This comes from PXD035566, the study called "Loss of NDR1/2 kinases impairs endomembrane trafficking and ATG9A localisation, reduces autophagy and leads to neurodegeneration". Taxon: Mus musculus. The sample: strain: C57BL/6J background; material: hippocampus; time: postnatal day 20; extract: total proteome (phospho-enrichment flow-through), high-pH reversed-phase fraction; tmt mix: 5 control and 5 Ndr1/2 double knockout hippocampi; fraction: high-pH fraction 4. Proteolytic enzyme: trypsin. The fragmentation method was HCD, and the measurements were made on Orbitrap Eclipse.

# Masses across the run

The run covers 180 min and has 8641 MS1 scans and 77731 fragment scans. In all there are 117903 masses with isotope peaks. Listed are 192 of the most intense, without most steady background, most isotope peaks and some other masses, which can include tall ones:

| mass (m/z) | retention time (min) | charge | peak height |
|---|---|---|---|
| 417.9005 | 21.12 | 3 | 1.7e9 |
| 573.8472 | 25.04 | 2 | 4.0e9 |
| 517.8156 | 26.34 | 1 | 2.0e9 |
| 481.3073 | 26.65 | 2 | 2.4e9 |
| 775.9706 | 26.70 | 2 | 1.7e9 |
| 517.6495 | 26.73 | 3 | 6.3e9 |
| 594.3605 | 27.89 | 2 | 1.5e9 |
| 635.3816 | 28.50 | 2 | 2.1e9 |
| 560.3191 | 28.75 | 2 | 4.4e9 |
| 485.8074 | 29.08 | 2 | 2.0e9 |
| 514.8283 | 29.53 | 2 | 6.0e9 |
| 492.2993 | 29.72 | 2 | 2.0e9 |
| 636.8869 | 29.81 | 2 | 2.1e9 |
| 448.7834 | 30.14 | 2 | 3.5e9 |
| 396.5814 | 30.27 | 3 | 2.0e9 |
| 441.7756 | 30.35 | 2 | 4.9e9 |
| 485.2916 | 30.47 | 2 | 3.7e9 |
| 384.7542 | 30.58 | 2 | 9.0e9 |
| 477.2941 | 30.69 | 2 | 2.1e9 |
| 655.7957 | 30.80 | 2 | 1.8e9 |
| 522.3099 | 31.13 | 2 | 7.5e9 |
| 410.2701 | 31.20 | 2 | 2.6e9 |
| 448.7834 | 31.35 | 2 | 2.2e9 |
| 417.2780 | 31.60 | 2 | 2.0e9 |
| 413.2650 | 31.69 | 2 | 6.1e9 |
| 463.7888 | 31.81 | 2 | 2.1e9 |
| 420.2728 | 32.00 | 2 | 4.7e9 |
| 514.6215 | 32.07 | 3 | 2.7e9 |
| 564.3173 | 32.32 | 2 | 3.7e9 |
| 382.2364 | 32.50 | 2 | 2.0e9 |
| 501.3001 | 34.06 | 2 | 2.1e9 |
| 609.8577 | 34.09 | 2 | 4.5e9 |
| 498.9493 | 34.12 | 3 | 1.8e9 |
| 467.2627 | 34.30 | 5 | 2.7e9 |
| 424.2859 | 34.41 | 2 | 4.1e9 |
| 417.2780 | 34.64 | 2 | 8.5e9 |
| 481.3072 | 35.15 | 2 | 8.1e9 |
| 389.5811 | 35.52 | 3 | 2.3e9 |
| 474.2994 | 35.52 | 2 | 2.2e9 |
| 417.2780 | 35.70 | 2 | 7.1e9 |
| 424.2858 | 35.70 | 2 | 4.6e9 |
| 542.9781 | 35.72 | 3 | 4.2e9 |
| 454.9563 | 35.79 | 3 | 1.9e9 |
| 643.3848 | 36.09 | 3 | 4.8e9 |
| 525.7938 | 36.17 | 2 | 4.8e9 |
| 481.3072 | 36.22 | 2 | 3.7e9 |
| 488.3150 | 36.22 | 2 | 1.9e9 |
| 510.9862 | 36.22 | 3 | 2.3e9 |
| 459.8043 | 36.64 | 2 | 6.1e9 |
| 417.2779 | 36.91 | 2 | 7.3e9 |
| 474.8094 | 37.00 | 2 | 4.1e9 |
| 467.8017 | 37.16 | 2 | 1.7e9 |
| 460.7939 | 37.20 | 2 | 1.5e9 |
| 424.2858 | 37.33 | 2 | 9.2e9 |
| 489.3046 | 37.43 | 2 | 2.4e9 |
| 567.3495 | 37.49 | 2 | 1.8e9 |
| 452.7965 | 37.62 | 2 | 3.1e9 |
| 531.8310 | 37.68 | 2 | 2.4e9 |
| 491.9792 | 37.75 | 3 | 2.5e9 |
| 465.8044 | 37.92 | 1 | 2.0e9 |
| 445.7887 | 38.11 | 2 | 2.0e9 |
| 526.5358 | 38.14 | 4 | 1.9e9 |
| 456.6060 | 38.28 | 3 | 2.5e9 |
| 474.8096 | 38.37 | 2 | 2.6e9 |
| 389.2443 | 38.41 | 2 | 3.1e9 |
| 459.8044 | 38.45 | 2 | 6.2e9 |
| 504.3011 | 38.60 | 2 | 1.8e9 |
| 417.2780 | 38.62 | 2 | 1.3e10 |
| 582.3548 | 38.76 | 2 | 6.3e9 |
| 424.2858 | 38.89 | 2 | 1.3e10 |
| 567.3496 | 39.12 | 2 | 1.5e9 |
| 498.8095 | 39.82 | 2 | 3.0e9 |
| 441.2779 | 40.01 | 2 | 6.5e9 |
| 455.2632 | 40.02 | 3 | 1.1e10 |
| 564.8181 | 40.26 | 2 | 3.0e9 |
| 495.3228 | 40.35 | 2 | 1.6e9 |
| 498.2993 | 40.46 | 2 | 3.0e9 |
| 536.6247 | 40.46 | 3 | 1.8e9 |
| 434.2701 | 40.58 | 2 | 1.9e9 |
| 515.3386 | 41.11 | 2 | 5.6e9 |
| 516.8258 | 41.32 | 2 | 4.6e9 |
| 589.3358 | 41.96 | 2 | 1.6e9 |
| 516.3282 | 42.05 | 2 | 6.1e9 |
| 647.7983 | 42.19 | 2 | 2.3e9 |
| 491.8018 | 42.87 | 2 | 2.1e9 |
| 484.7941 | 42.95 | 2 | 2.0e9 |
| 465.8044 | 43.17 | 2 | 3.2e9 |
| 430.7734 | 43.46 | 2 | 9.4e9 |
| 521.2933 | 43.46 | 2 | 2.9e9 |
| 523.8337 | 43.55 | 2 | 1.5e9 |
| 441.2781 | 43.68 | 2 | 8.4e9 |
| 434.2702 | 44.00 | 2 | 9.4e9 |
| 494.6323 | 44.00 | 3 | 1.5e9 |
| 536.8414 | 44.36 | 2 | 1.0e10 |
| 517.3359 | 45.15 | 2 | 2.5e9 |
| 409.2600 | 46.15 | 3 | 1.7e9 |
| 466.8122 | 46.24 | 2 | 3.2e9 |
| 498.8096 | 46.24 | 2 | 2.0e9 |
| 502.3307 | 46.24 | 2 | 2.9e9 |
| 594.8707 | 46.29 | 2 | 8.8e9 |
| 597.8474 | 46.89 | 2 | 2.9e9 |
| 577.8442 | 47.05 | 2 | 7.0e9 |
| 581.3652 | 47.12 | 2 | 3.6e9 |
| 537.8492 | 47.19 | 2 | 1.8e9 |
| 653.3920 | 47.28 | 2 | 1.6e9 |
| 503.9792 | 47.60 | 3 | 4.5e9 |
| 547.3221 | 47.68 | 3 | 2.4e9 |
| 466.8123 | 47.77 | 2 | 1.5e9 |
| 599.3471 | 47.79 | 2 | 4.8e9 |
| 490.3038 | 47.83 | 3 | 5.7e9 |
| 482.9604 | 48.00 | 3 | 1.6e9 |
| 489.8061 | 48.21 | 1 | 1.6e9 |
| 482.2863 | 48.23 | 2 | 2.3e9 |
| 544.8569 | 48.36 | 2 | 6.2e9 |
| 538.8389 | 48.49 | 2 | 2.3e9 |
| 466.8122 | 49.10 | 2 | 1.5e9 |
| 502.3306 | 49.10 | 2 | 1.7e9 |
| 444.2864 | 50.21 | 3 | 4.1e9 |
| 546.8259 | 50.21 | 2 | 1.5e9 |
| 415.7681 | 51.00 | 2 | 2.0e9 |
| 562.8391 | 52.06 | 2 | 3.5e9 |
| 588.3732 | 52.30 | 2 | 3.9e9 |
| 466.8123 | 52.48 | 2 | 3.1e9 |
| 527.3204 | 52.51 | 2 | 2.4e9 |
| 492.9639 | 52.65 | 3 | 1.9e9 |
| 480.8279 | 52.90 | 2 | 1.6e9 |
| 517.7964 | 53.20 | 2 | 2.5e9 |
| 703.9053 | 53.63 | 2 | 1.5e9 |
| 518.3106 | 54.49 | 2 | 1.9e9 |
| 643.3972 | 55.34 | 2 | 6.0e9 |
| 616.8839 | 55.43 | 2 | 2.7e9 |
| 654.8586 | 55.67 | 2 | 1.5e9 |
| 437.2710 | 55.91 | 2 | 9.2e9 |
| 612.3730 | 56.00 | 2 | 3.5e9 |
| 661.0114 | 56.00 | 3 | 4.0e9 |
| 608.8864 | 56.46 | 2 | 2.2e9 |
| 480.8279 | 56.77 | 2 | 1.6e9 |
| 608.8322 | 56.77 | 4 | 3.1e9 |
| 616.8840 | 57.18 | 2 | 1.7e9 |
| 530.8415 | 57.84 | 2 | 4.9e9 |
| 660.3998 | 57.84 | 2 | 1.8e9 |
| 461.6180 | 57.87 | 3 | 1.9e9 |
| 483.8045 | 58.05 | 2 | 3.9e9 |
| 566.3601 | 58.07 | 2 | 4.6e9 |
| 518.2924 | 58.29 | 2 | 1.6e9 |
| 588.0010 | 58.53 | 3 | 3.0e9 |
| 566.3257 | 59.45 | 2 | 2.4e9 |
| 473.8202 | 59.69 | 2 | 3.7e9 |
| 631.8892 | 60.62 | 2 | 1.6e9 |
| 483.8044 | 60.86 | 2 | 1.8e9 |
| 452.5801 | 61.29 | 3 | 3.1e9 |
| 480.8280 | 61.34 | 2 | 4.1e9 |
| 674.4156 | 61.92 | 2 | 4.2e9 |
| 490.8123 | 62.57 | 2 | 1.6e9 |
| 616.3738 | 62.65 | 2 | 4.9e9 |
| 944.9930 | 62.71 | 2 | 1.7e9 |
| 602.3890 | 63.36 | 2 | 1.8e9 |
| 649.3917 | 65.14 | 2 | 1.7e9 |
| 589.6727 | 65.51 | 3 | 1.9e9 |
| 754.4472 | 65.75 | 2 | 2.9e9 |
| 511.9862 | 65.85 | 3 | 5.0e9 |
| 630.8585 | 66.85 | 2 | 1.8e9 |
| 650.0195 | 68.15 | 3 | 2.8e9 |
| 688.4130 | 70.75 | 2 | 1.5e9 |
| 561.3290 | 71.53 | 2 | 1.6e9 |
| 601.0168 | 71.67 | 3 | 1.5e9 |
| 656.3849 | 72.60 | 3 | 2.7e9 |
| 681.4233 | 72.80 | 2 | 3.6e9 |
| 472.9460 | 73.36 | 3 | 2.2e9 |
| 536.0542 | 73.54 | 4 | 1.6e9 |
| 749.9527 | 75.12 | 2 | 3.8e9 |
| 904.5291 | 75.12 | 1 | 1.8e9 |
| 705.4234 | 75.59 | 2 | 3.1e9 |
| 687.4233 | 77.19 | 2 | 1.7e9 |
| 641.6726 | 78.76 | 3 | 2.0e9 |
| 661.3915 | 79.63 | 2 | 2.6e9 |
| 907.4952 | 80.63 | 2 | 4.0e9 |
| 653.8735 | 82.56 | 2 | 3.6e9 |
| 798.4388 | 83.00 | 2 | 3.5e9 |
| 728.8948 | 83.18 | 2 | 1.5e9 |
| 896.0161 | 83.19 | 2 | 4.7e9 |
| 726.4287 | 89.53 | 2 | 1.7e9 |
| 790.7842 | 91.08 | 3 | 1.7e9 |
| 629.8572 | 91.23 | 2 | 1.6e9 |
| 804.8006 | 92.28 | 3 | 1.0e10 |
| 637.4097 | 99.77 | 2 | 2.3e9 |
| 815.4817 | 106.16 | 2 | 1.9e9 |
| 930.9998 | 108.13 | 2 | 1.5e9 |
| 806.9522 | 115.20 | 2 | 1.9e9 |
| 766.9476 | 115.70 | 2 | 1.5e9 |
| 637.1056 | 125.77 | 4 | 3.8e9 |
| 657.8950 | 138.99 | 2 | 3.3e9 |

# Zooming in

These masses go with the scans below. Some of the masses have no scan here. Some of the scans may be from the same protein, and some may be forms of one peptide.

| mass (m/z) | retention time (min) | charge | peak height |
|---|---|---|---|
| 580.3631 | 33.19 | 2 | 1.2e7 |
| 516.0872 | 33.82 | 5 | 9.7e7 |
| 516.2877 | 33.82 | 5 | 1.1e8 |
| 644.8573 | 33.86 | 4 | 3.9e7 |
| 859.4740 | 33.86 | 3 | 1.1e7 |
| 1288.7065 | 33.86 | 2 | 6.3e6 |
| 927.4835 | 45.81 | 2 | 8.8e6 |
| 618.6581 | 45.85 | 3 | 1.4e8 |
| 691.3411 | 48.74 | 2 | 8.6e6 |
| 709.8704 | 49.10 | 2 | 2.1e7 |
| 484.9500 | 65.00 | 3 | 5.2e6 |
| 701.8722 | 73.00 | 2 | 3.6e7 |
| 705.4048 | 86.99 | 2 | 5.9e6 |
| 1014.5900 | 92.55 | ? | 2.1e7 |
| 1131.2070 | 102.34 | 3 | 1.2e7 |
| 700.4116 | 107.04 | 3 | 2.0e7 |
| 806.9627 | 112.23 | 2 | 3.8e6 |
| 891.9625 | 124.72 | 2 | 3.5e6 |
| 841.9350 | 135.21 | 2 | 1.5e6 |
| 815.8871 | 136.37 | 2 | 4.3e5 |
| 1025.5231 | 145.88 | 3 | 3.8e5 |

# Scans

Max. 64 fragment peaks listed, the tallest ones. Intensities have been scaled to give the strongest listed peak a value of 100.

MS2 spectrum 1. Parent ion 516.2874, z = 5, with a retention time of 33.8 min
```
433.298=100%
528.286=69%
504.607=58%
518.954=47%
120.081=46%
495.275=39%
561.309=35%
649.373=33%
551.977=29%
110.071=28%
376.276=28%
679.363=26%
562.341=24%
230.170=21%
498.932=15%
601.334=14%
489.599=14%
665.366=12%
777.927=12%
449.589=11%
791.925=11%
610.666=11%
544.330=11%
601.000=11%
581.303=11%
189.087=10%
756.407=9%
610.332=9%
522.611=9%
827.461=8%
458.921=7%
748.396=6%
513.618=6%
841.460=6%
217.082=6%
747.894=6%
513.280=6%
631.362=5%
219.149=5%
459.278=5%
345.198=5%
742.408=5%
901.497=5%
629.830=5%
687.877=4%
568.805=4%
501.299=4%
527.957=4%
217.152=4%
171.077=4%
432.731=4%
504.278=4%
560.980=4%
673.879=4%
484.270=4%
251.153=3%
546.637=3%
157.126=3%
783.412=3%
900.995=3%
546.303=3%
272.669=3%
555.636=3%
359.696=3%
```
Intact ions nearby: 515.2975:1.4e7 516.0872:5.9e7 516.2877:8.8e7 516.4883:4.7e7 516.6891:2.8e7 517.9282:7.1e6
Annotation: y1 +K[TMT6plex] = 376.276 | y2 +G = 433.298 | y2^2+ = 217.152 | y3 +E = 562.341 | y4 +S = 649.373 | b1 +[TMT6plex]-D = 345.198 | b2 +R = 501.299 | b2^2+ = 251.153 | b5^2+ +PHE = 432.731 | b10^2+ = 687.877 | b10^3+ = 458.921 | b11^2+ +H = 756.407 | b11^3+ = 504.607 | b12^2+ +A = 791.925 | b12^3+ = 528.286 | b13^2+ +V = 841.460 | b13^3+ = 561.309 | b14^3+ +F = 610.332 | y3-H2O = 544.330 | y3-H2O^2+ = 272.669 | y4-H2O = 631.362 | b2-NH3 = 484.270 | b4-NH3^2+ = 359.696 | b8-NH3^2+ = 581.303 | b9-NH3^2+ = 629.830 | b10-NH3^2+ = 679.363 | b11-NH3^2+ = 747.894 | b12-NH3^2+ = 783.412 | internal SE-CO = 189.087 | internal SE = 217.082 | immonium H = 110.071 | immonium F = 120.081 | whole tag = 230.170 | b14^3+ iso1 = 610.666 | b11-NH3^2+ iso1 = 748.396
Ranking:
#1 [TMT6plex]-DRPHEGTRPVHAVFVSEGK[TMT6plex] with an M+1 precursor [99%]
From: Coronin-1A (Coro1a, O89053)

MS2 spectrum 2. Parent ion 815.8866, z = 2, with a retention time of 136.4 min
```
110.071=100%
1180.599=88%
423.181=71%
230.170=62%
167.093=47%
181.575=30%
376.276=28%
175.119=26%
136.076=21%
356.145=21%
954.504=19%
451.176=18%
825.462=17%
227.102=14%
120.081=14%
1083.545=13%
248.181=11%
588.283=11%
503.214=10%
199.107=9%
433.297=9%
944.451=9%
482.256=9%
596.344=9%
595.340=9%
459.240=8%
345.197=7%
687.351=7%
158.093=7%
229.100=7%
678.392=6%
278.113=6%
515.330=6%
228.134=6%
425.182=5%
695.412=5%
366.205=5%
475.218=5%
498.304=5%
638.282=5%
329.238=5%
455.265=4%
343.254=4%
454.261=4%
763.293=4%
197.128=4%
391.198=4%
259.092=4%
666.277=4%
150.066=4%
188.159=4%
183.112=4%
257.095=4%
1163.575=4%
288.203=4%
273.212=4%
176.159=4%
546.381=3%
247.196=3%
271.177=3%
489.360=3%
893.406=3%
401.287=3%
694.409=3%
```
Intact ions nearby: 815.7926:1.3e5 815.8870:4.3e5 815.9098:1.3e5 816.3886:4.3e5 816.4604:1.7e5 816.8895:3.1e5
Annotation: no assignments
Ranking: unassigned

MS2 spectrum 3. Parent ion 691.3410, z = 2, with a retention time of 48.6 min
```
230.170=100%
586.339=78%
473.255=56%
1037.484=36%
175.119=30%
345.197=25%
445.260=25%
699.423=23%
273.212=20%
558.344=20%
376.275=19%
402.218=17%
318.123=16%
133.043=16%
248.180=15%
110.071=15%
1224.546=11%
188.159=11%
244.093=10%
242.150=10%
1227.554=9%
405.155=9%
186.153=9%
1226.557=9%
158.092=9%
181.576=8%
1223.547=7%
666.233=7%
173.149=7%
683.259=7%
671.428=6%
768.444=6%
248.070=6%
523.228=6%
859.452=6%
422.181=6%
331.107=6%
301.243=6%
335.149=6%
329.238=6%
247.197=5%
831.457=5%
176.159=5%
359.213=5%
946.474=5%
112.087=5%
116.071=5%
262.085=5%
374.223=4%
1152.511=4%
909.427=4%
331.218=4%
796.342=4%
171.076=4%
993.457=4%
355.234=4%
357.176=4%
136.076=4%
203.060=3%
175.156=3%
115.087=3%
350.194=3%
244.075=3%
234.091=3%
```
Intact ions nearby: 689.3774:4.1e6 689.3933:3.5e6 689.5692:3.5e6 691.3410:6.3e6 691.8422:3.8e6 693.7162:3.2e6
Annotation: y1 +R = 175.119 | y2 +C[Carbamidomethyl] = 335.149 | y3 +S = 422.181 | y4 +T = 523.228 | y5 +C[Carbamidomethyl] = 683.259 | y6 +I = 796.342 | y7 +L = 909.427 | y9 +GA = 1037.484 | b1 +[TMT6plex]-D = 345.197 | b2 +G = 402.218 | b3 +A = 473.255 | b4 +L = 586.339 | b5 +I = 699.423 | b6 +C[Carbamidomethyl] = 859.452 | y1-NH3 = 158.092 | y2-NH3 = 318.123 | y3-NH3 = 405.155 | y5-NH3 = 666.233 | a2 = 374.223 | a3 = 445.260 | a4 = 558.344 | a5 = 671.428 | a6 = 831.457 | internal C[Carbamidomethyl]T-CO = 234.091 | internal GAL = 242.150 | internal C[Carbamidomethyl]T-H2O = 244.075 | internal SC[Carbamidomethyl] = 248.070 | internal C[Carbamidomethyl]T = 262.085 | internal GALI = 355.234 | immonium R-NH3 = 112.087 | immonium C(cam) = 133.043 | whole tag = 230.170
Ranking:
#1 [TMT6plex]-DGALIC[Carbamidomethyl]TSC[Carbamidomethyl]R [99%]
From: Coronin-1A (Coro1a, O89053)

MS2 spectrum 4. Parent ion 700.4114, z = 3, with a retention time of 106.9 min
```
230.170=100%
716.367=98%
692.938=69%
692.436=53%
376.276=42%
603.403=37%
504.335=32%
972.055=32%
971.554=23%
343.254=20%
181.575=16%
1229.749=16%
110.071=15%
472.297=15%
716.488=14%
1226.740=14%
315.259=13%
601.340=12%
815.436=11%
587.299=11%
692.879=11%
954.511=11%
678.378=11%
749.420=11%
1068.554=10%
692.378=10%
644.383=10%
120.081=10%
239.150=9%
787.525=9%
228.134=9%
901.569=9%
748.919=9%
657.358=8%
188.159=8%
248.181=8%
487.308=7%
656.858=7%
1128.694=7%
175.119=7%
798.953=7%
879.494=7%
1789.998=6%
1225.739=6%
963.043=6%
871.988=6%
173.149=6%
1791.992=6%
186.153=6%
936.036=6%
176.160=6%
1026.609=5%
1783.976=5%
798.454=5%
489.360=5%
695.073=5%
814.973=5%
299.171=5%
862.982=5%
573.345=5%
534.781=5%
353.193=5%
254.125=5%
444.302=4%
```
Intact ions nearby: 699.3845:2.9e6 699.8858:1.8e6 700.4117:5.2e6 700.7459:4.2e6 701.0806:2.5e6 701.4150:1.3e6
Annotation: y1 +K[TMT6plex] = 376.276 | y2 +Q = 504.335 | y3 +V = 603.403 | y4 +I = 716.488 | y5 +A = 787.525 | y6 +N = 901.569 | y8 +NL = 1128.694 | y10^2+ +VR = 692.436 | b1 +[TMT6plex]-L = 343.254 | b2 +E = 472.297 | b3 +E = 601.340 | b4 +D = 716.367 | b5 +V = 815.436 | b9^2+ = 656.858 | b10^2+ +A = 692.378 | b11^2+ +I = 748.919 | b12^2+ +V = 798.454 | y2-NH3 = 487.308 | b6-NH3 = 954.511 | b7-NH3 = 1068.554 | b7-NH3^2+ = 534.781 | a1 = 315.259 | a2 = 444.302 | a3 = 573.345 | internal NL = 228.134 | internal LNA = 299.171 | whole tag = 230.170 | b9^2+ iso1 = 657.358 | b10^2+ iso1 = 692.879 | y10^2+ iso1 = 692.938 | b11^2+ iso1 = 749.420 | b12^2+ iso1 = 798.953
Ranking:
#1 [TMT6plex]-LEEDVRNLNAIVQK[TMT6plex] [99%]
From: Coronin-1A (Coro1a, O89053)

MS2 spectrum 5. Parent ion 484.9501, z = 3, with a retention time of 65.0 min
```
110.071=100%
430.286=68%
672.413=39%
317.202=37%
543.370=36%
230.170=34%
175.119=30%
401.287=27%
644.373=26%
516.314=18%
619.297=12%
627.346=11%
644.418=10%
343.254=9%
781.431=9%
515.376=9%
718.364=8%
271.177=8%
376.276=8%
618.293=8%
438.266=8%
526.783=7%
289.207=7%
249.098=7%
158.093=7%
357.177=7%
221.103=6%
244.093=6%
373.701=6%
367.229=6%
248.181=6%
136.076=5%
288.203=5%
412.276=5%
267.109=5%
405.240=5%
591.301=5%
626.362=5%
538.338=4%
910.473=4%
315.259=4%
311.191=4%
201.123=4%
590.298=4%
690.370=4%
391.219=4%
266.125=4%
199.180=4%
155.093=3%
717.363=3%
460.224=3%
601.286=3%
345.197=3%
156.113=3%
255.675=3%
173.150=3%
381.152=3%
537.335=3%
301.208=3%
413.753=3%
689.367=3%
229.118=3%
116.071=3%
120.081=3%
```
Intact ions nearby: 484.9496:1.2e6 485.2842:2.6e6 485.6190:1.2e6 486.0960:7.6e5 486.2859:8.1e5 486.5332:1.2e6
Annotation: y1 +R = 175.119 | y2 +L = 288.203 | y3 +L = 401.287 | y4 +D = 516.314 | y5 +Q = 644.373 | y6 +H = 781.431 | y6^2+ = 391.219 | y7 +E = 910.473 | b1 +[TMT6plex]-S = 317.202 | b2 +I = 430.286 | b3 +I = 543.370 | b4 +E = 672.413 | b5^2+ +H = 405.240 | b7^2+ +QD = 526.783 | y1-NH3 = 158.093 | y2-NH3 = 271.177 | y5-H2O = 626.362 | y5-NH3 = 627.346 | b2-H2O = 412.276 | a1 = 289.207 | a3 = 515.376 | a4 = 644.418 | internal DL-CO = 201.123 | internal DL = 229.118 | internal QD = 244.093 | internal EH-H2O = 249.098 | internal HQ = 266.125 | internal EH = 267.109 | internal QDL = 357.177 | internal HQD = 381.152 | immonium H = 110.071 | whole tag = 230.170
Ranking:
#1 [TMT6plex]-SIIEHQDLLR [99%]
From: Guanine nucleotide exchange protein SMCR8 (Smcr8, Q3UMB5)

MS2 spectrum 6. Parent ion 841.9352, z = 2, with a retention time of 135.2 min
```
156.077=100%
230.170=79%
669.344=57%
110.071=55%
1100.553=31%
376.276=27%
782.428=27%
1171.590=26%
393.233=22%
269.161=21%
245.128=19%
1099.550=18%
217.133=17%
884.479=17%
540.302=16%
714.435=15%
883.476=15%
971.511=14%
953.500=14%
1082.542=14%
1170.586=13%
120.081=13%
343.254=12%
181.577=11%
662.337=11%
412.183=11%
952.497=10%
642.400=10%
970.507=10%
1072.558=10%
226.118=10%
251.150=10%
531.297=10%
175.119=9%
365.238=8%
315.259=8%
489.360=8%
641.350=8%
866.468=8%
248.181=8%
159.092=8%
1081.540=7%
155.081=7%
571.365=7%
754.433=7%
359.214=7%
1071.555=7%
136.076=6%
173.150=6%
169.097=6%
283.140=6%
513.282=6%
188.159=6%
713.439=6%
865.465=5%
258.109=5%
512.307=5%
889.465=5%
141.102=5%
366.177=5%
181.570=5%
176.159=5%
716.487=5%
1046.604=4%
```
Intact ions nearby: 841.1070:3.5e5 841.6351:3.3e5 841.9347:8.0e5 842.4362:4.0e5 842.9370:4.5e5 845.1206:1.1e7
Annotation: y1 +H = 156.077 | y2 +L = 269.161 | y4 +PF = 513.282 | b1 +[TMT6plex]-Y = 393.233 | b2 +F = 540.302 | b3 +E = 669.344 | b4 +I = 782.428 | b5 +T = 883.476 | b6 +S = 970.507 | b7 +E = 1099.550 | b8 +A = 1170.586 | y2-H2O = 251.150 | b5-H2O = 865.465 | b6-H2O = 952.497 | b7-H2O = 1081.540 | a1 = 365.238 | a2 = 512.307 | a3 = 641.350 | a4 = 754.433 | a7 = 1071.555 | internal AP-CO = 141.102 | internal AP = 169.097 | internal PF-CO = 217.133 | internal PF = 245.128 | immonium H = 110.071 | immonium F = 120.081 | immonium Y = 136.076 | whole tag = 230.170 | b5 iso1 = 884.479
Ranking:
#1 [TMT6plex]-YFEITSEAPFLH [99%]
From: Coronin-1A (Coro1a, O89053)

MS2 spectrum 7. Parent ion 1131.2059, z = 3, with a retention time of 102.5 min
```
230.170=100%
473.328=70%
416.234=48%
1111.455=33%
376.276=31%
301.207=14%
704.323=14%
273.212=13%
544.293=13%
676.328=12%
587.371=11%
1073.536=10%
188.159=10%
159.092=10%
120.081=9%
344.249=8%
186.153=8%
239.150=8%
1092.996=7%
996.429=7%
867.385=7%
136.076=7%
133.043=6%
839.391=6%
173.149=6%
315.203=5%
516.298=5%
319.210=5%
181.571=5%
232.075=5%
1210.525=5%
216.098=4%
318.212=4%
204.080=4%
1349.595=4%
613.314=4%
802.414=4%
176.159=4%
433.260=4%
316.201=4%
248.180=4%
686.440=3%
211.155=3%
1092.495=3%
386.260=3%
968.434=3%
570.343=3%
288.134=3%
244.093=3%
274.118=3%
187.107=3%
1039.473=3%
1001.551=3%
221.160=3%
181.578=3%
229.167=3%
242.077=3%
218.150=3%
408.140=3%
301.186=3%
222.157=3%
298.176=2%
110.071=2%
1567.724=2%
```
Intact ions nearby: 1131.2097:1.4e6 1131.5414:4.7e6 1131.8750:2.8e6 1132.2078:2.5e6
Annotation: y1 +K[TMT6plex] = 376.276 | y2 +P = 473.328 | y3 +N = 587.371 | y4 +V = 686.440 | b1 +[TMT6plex]-A = 301.207 | b2 +D = 416.234 | b3 +Q = 544.293 | b4 +C[Carbamidomethyl] = 704.323 | b5 +Y = 867.385 | b6 +E = 996.429 | b7 +D = 1111.455 | b8 +V = 1210.525 | b16^2+ = 1092.495 | y3-NH3 = 570.343 | b9-NH3 = 1349.595 | a1 = 273.212 | a3 = 516.298 | a4 = 676.328 | a5 = 839.391 | a6 = 968.434 | internal VS = 187.107 | internal C[Carbamidomethyl]A-CO = 204.080 | internal SQ = 216.098 | internal C[Carbamidomethyl]A = 232.075 | internal DQ = 244.093 | internal TW = 288.134 | internal YED = 408.140 | immonium F = 120.081 | immonium C(cam) = 133.043 | immonium Y = 136.076 | immonium W = 159.092 | whole tag = 230.170 | b16^2+ iso1 = 1092.996
Ranking:
#1 [TMT6plex]-ADQC[Carbamidomethyl]YEDVRVSQTTWDSGFC[Carbamidomethyl]AVNPK[TMT6plex] [99%]
From: Coronin-1A (Coro1a, O89053)

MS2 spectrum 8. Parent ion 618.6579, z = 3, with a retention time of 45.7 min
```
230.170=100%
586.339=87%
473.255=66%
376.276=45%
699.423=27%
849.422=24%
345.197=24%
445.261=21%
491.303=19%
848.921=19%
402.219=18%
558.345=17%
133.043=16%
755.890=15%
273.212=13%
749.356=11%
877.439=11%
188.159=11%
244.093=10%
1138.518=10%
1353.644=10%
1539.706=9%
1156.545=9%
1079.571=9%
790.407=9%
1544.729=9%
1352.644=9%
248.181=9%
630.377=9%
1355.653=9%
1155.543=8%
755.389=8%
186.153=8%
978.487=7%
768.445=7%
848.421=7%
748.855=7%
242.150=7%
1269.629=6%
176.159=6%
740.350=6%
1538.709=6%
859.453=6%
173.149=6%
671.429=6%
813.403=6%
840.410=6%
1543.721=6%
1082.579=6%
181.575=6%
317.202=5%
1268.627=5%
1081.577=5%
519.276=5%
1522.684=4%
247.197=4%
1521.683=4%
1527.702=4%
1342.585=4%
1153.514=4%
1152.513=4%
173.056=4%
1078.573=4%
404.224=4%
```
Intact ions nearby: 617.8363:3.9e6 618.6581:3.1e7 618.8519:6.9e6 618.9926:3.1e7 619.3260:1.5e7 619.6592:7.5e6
Relative to scan 3, the neutral mass is about 472.28 Da heavier. Recurring here: scan 3's b1, b2, b3, b4, b5 and b6. Moved by the same mass: that scan's y5 to 1155.543 (y7 here), y6 to 1268.627 (y8 here).
Annotation: y1 +K[TMT6plex] = 376.276 | y2 +D = 491.303 | y4^2+ +C[Carbamidomethyl]R = 404.224 | y7 +C[Carbamidomethyl]TS = 1155.543 | y8 +I = 1268.627 | y11^2+ +GAL = 755.389 | b1 +[TMT6plex]-D = 345.197 | b2 +G = 402.219 | b3 +A = 473.255 | b4 +L = 586.339 | b5 +I = 699.423 | b6 +C[Carbamidomethyl] = 859.453 | y3-NH3 = 630.377 | y4-NH3 = 790.407 | y5-NH3 = 877.439 | y6-NH3 = 978.487 | y7-NH3 = 1138.518 | a1 = 317.202 | a3 = 445.261 | a4 = 558.345 | a5 = 671.429 | internal GAL = 242.150 | immonium C(cam) = 133.043 | whole tag = 230.170 | y7 iso1 = 1156.545 | y8 iso1 = 1269.629
Ranking:
#1 [TMT6plex]-DGALIC[Carbamidomethyl]TSC[Carbamidomethyl]RDK[TMT6plex] [99%]
From: Coronin-1A (Coro1a, O89053)

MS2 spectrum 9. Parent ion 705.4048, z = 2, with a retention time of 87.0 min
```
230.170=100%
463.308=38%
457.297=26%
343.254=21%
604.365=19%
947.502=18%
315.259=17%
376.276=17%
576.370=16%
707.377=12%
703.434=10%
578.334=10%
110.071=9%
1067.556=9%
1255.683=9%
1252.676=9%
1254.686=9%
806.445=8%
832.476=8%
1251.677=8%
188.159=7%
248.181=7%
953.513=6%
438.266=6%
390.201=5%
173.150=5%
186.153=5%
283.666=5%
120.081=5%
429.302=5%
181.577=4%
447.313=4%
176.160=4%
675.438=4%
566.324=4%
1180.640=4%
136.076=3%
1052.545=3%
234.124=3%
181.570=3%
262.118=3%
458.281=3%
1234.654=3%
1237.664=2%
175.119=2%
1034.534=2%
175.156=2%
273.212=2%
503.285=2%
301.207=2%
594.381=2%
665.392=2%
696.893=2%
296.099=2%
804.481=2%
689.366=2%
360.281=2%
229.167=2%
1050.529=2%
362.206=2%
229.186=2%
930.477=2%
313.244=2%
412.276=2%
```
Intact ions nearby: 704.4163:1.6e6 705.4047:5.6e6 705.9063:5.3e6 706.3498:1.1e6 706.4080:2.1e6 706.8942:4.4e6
Annotation: y1 +K[TMT6plex] = 376.276 | y2 +S = 463.308 | y3 +D = 578.334 | y4 +E = 707.377 | y5 +V = 806.445 | y6 +F = 953.513 | y7 +N = 1067.556 | b1 +[TMT6plex]-L = 343.254 | b2 +N = 457.297 | b3 +F = 604.365 | b4 +V = 703.434 | b5 +E = 832.476 | b6 +D = 947.502 | b7 +S = 1034.534 | y4-H2O = 689.366 | y7-NH3 = 1050.529 | b6-NH3 = 930.477 | a1 = 315.259 | a2 = 429.302 | a3 = 576.370 | a4 = 675.438 | a5 = 804.481 | precursor-NH3^2+ = 696.893 | internal NF-CO = 234.124 | internal NF = 262.118 | immonium F = 120.081 | whole tag = 230.170
Ranking:
#1 [TMT6plex]-LNFVEDSK[TMT6plex] [99%]
From: Guanine nucleotide exchange protein SMCR8 (Smcr8, Q3UMB5)

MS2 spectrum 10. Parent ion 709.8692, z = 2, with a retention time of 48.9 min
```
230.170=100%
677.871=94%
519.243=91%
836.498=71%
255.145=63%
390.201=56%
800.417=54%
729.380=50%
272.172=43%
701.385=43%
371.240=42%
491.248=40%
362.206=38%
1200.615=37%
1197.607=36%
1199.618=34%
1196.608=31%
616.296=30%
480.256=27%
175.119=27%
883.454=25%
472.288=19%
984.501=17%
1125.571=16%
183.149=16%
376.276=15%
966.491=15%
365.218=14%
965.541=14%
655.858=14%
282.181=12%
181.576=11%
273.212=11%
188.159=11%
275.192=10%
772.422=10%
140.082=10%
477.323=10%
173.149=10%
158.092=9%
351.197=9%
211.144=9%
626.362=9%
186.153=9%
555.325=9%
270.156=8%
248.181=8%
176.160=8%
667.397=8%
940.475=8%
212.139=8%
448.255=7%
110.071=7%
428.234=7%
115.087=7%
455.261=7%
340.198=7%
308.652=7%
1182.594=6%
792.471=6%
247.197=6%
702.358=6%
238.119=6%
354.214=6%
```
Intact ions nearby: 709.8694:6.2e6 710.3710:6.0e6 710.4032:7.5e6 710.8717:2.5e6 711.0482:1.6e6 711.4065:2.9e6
Annotation: y1 +R = 175.119 | y2 +P = 272.172 | y3 +V = 371.240 | y4 +T = 472.288 | b1 +[TMT6plex]-C[Carbamidomethyl] = 390.201 | b2 +E = 519.243 | b3 +P = 616.296 | b4 +I = 729.380 | b5 +A = 800.417 | y1-NH3 = 158.092 | y2-NH3 = 255.145 | y3-NH3 = 354.214 | y4-NH3 = 455.261 | y5-CH4SO = 555.325 | y6-CH4SO = 626.362 | y8-CH4SO = 836.498 | y9-CH4SO = 965.541 | b6-CH4SO = 883.454 | b7-CH4SO = 984.501 | a1 = 362.206 | a2 = 491.248 | a4 = 701.385 | a5 = 772.422 | precursor-CH4SO^2+ = 677.871 | internal PI-CO = 183.149 | internal PI = 211.144 | internal PIA = 282.181 | whole tag = 230.170
Ranking:
#1 [TMT6plex]-C[Carbamidomethyl]EPIAM[Oxidation]TVPR [99%]
From: Coronin-1A (Coro1a, O89053)

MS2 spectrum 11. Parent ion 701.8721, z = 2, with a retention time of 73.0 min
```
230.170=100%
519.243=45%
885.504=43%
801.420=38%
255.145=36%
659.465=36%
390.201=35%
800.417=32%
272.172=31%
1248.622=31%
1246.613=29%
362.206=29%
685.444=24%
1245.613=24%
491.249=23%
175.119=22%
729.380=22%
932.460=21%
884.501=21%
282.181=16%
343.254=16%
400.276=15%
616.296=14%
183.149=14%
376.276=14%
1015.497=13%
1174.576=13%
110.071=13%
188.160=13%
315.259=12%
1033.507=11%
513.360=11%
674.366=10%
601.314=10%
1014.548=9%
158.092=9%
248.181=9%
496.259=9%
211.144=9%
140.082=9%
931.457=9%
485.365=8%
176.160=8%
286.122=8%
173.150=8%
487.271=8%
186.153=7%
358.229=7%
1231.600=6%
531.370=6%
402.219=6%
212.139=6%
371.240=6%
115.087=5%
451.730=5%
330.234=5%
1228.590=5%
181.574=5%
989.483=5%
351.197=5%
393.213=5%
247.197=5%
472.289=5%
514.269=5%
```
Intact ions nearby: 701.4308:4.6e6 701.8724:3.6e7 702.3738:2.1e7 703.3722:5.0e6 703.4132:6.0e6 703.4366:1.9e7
Relative to scan 10, the neutral mass is about 15.99 Da lighter. Recurring here: that scan's b2, b3, b4, b5, y1, y2, y3 and y4.
Annotation: y1 +R = 175.119 | y2 +P = 272.172 | y3 +V = 371.240 | y4 +T = 472.289 | y6 +AM = 674.366 | y8 +PI = 884.501 | b1 +[TMT6plex]-C[Carbamidomethyl] = 390.201 | b2 +E = 519.243 | b3 +P = 616.296 | b4 +I = 729.380 | b5 +A = 800.417 | b6 +M = 931.457 | y1-NH3 = 158.092 | y2-NH3 = 255.145 | a1 = 362.206 | a2 = 491.249 | internal PIA = 282.181 | internal PIAMT = 514.269 | whole tag = 230.170
Ranking:
#1 [TMT6plex]-C[Carbamidomethyl]EPIAMTVPR [99%]
From: Coronin-1A (Coro1a, O89053)

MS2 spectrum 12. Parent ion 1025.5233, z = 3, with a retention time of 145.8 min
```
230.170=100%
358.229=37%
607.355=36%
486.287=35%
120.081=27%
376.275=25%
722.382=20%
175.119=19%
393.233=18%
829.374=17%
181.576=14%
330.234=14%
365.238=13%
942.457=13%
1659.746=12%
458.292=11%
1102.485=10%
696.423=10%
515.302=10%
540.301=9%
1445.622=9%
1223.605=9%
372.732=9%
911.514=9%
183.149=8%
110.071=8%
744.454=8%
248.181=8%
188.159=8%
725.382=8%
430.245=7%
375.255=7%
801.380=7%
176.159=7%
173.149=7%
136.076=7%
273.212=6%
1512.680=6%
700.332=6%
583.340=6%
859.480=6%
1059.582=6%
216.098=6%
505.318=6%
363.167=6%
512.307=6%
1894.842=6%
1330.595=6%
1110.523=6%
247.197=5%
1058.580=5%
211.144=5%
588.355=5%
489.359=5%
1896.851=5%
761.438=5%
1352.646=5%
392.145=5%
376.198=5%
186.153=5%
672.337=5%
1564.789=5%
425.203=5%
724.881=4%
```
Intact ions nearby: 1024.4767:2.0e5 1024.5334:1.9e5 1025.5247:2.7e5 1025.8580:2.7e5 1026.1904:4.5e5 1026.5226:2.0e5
Annotation: y1 +K[TMT6plex] = 376.275 | y2 +E = 505.318 | b1 +[TMT6plex]-Q = 358.229 | b2 +Q = 486.287 | b3 +P = 583.340 | b4 +I = 696.423 | b6 +TN = 911.514 | b7 +F = 1058.580 | y3-CH4SO = 588.355 | y4-CH4SO = 744.454 | y5-CH4SO = 859.480 | a1 = 330.234 | a2 = 458.292 | internal TNF = 363.167 | internal FED = 392.145 | immonium F = 120.081 | whole tag = 230.170 | b7 iso1 = 1059.582
Ranking:
#1 [TMT6plex]-QQPITNFLFEDFVEVDDRM[Oxidation]EK[TMT6plex] [90%]
From: Guanine nucleotide exchange protein SMCR8 (Smcr8, Q3UMB5)
Likely also present: [TMT6plex]-YFC[Carbamidomethyl]ELC[Carbamidomethyl]LDDTLFAR, charge 2, m/z 1026.49; its peaks: y1 = 175.119 | b2 = 540.301 | y5 = 607.355 | b3 = 700.332 | y6 = 722.382 | b4 = 829.374 | b5 = 942.457 | b6 = 1102.485 | y9 = 1110.523 | y10 = 1223.605 | b8 = 1330.595 | y11 = 1352.646 | b9 = 1445.622 | y12 = 1512.680 | y13 = 1659.746

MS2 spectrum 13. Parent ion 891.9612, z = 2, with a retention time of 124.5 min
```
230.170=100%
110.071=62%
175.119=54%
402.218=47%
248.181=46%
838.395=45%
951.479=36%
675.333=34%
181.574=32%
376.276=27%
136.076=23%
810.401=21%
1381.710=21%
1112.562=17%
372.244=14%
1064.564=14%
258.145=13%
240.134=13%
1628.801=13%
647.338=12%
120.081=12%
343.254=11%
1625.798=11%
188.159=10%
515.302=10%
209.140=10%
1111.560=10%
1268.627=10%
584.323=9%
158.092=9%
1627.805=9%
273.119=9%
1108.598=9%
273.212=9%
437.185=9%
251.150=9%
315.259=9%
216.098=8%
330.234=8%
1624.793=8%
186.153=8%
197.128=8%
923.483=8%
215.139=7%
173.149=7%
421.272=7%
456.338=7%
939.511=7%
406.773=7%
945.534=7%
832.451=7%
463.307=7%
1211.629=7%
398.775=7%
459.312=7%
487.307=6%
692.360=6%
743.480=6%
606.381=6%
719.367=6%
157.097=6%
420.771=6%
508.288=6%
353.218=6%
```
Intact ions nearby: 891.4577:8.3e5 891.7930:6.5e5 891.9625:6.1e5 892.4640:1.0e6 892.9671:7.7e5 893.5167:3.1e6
Annotation: y1 +R = 175.119 | y6 = 719.367 | y7 +L = 832.451 | y8 +L = 945.534 | y9 +Y = 1108.598 | y10 +C[Carbamidomethyl] = 1268.627 | y11 +L = 1381.710 | b2 +[TMT6plex]-GD = 402.218 | b3 +L = 515.302 | b4 +C[Carbamidomethyl] = 675.333 | b5 +Y = 838.395 | b6 +L = 951.479 | b7 +L = 1064.564 | y1-NH3 = 158.092 | y2-NH3 = 273.119 | a3 = 487.307 | a4 = 647.338 | a5 = 810.401 | a6 = 923.483 | internal LC[Carbamidomethyl]Y = 437.185 | immonium Y = 136.076 | whole tag = 230.170
Ranking:
#1 [TMT6plex]-GDLC[Carbamidomethyl]YLLTSQIDR [99%]
From: Guanine nucleotide exchange protein SMCR8 (Smcr8, Q3UMB5)

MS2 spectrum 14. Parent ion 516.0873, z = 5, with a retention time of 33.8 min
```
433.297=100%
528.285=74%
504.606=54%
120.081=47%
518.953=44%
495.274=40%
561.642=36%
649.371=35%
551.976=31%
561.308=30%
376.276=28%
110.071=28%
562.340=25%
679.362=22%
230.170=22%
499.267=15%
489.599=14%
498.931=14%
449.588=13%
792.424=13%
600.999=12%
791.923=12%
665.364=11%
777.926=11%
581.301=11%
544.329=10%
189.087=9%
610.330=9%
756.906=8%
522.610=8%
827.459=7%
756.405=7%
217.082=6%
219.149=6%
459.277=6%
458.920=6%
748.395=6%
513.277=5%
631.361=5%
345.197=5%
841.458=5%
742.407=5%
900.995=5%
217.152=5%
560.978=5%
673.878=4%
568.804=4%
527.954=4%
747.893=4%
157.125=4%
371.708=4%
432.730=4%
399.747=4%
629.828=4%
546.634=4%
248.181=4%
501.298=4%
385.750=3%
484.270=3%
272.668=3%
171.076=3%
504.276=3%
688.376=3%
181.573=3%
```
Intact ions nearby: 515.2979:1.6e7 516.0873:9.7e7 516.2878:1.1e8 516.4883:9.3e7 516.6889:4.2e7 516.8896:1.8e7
Annotation: y1 +K[TMT6plex] = 376.276 | y2 +G = 433.297 | y2^2+ = 217.152 | y3 +E = 562.340 | y4 +S = 649.371 | b1 +[TMT6plex]-D = 345.197 | b2 +R = 501.298 | b5^2+ +PHE = 432.730 | b10^3+ = 458.920 | b11^2+ +H = 756.405 | b11^3+ = 504.606 | b12^2+ +A = 791.923 | b12^3+ = 528.285 | b13^2+ +V = 841.458 | b13^3+ = 561.308 | b14^3+ +F = 610.330 | y3-H2O = 544.329 | y3-H2O^2+ = 272.668 | y4-H2O = 631.361 | b2-NH3 = 484.270 | b8-NH3^2+ = 581.301 | b9-NH3^2+ = 629.828 | b10-NH3^2+ = 679.362 | b11-NH3^2+ = 747.893 | internal SE-CO = 189.087 | internal SE = 217.082 | immonium H = 110.071 | immonium F = 120.081 | whole tag = 230.170 | b13^3+ iso1 = 561.642 | b11-NH3^2+ iso1 = 748.395 | b11^2+ iso1 = 756.906 | b12^2+ iso1 = 792.424
Ranking:
#1 [TMT6plex]-DRPHEGTRPVHAVFVSEGK[TMT6plex] [99%]
From: Coronin-1A (Coro1a, O89053)

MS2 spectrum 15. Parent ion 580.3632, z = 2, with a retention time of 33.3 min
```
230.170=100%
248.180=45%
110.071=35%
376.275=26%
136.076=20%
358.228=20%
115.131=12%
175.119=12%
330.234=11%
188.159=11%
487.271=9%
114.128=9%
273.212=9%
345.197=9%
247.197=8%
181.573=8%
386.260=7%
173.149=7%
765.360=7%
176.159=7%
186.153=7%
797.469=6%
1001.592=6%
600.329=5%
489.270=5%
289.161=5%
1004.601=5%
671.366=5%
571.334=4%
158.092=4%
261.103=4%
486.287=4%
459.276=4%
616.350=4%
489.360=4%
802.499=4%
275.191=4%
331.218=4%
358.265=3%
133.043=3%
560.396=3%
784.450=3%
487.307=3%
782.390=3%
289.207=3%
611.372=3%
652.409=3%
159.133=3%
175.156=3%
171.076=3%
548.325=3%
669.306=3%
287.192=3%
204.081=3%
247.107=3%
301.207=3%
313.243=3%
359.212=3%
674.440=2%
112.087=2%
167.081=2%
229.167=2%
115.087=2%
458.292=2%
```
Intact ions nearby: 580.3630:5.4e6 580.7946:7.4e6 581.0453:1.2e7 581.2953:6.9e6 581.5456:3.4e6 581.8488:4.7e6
Annotation: y1 +K[TMT6plex] = 376.275 | y2 +L = 489.360 | y3 +A = 560.396 | y4 +N = 674.440 | y5 +Q = 802.499 | b1 +[TMT6plex]-A = 301.207 | b2 +G = 358.228 | b3 +Q = 486.287 | b4 +N = 600.329 | b5 +A = 671.366 | b6 +L = 784.450 | y1-H2O = 358.265 | a1 = 273.212 | a2 = 330.234 | a3 = 458.292 | whole tag = 230.170
Ranking:
#1 [TMT6plex]-AGQNALK[TMT6plex] [99%]
From: Guanine nucleotide exchange protein SMCR8 (Smcr8, Q3UMB5)

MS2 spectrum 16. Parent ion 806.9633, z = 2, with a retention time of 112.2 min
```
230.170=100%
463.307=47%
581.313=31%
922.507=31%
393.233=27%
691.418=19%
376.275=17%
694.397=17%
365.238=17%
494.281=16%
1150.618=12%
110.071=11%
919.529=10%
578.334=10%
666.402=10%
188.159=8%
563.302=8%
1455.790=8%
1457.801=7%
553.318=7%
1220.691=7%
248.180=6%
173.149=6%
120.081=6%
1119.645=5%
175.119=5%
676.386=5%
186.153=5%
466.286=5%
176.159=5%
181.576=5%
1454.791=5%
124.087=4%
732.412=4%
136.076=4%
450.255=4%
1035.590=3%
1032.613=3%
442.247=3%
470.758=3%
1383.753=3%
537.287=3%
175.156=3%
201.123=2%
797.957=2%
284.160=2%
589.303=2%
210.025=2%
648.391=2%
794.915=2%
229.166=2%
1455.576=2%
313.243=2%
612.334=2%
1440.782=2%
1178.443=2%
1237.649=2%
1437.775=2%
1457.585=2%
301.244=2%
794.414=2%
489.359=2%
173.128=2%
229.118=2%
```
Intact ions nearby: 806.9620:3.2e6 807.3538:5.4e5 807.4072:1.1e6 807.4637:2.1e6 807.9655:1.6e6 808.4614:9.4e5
Annotation: y1 +K[TMT6plex] = 376.275 | y2 +S = 463.307 | y3 +D = 578.334 | y4 +L = 691.418 | y6 +LD = 919.529 | y7 +I = 1032.613 | y8 +S = 1119.645 | y9 +T = 1220.691 | b1 +[TMT6plex]-Y = 393.233 | b2 +T = 494.281 | b3 +S = 581.313 | b4 +I = 694.397 | b6 +LD = 922.507 | b7 +L = 1035.590 | b8 +D = 1150.618 | b9 +S = 1237.649 | b3-H2O = 563.302 | b4-H2O = 676.386 | a1 = 365.238 | a2 = 466.286 | a3 = 553.318 | a4 = 666.402 | precursor-H2O^2+ = 797.957 | internal SI-CO = 173.128 | internal SI = 201.123 | internal LD = 229.118 | immonium Y = 136.076 | whole tag = 230.170
Ranking:
#1 [TMT6plex]-YTSILDLDSK[TMT6plex] [99%]
From: Guanine nucleotide exchange protein SMCR8 (Smcr8, Q3UMB5)

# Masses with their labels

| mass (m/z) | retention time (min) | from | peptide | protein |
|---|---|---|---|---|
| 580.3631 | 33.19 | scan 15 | [TMT6plex]-AGQNALK[TMT6plex] | Smcr8 |
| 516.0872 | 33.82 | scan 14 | [TMT6plex]-DRPHEGTRPVHAVFVSEGK[TMT6plex] | Coro1a |
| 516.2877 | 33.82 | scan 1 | [TMT6plex]-DRPHEGTRPVHAVFVSEGK[TMT6plex] with an M+1 precursor | Coro1a |
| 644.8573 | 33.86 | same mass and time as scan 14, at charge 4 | [TMT6plex]-DRPHEGTRPVHAVFVSEGK[TMT6plex] | Coro1a |
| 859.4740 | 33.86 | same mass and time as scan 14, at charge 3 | [TMT6plex]-DRPHEGTRPVHAVFVSEGK[TMT6plex] | Coro1a |
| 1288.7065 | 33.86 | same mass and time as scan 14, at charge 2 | [TMT6plex]-DRPHEGTRPVHAVFVSEGK[TMT6plex] | Coro1a |
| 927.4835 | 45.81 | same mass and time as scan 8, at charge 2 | [TMT6plex]-DGALIC[Carbamidomethyl]TSC[Carbamidomethyl]RDK[TMT6plex] | Coro1a |
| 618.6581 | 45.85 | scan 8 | [TMT6plex]-DGALIC[Carbamidomethyl]TSC[Carbamidomethyl]RDK[TMT6plex] | Coro1a |
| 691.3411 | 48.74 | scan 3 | [TMT6plex]-DGALIC[Carbamidomethyl]TSC[Carbamidomethyl]R | Coro1a |
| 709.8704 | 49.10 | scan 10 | [TMT6plex]-C[Carbamidomethyl]EPIAM[Oxidation]TVPR | Coro1a |
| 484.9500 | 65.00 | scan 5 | [TMT6plex]-SIIEHQDLLR | Smcr8 |
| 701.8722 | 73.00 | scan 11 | [TMT6plex]-C[Carbamidomethyl]EPIAMTVPR | Coro1a |
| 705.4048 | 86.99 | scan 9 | [TMT6plex]-LNFVEDSK[TMT6plex] | Smcr8 |
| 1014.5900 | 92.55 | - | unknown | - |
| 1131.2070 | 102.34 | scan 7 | [TMT6plex]-ADQC[Carbamidomethyl]YEDVRVSQTTWDSGFC[Carbamidomethyl]AVNPK[TMT6plex] | Coro1a |
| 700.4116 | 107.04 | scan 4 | [TMT6plex]-LEEDVRNLNAIVQK[TMT6plex] | Coro1a |
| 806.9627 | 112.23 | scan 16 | [TMT6plex]-YTSILDLDSK[TMT6plex] | Smcr8 |
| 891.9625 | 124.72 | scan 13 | [TMT6plex]-GDLC[Carbamidomethyl]YLLTSQIDR | Smcr8 |
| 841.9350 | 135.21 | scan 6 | [TMT6plex]-YFEITSEAPFLH | Coro1a |
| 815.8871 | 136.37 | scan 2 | unknown | - |
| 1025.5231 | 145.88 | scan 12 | [TMT6plex]-QQPITNFLFEDFVEVDDRM[Oxidation]EK[TMT6plex] | Smcr8 |

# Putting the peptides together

- Scans 1, 3, 4, 6, 7, 8, 10, 11 and 14: 7 peptides of Coronin-1A (Coro1a, O89053). These scans cover residues 21-45, 187-198, 215-233, 294-305, 345-354 and 433-446 of its 461 residues.
- Scans 5, 9, 12, 13, 15 and 16: 6 peptides of Guanine nucleotide exchange protein SMCR8 (Smcr8, Q3UMB5). These scans cover residues 115-122, 242-251, 347-359, 364-384, 704-710 and 804-813 of its 935 residues.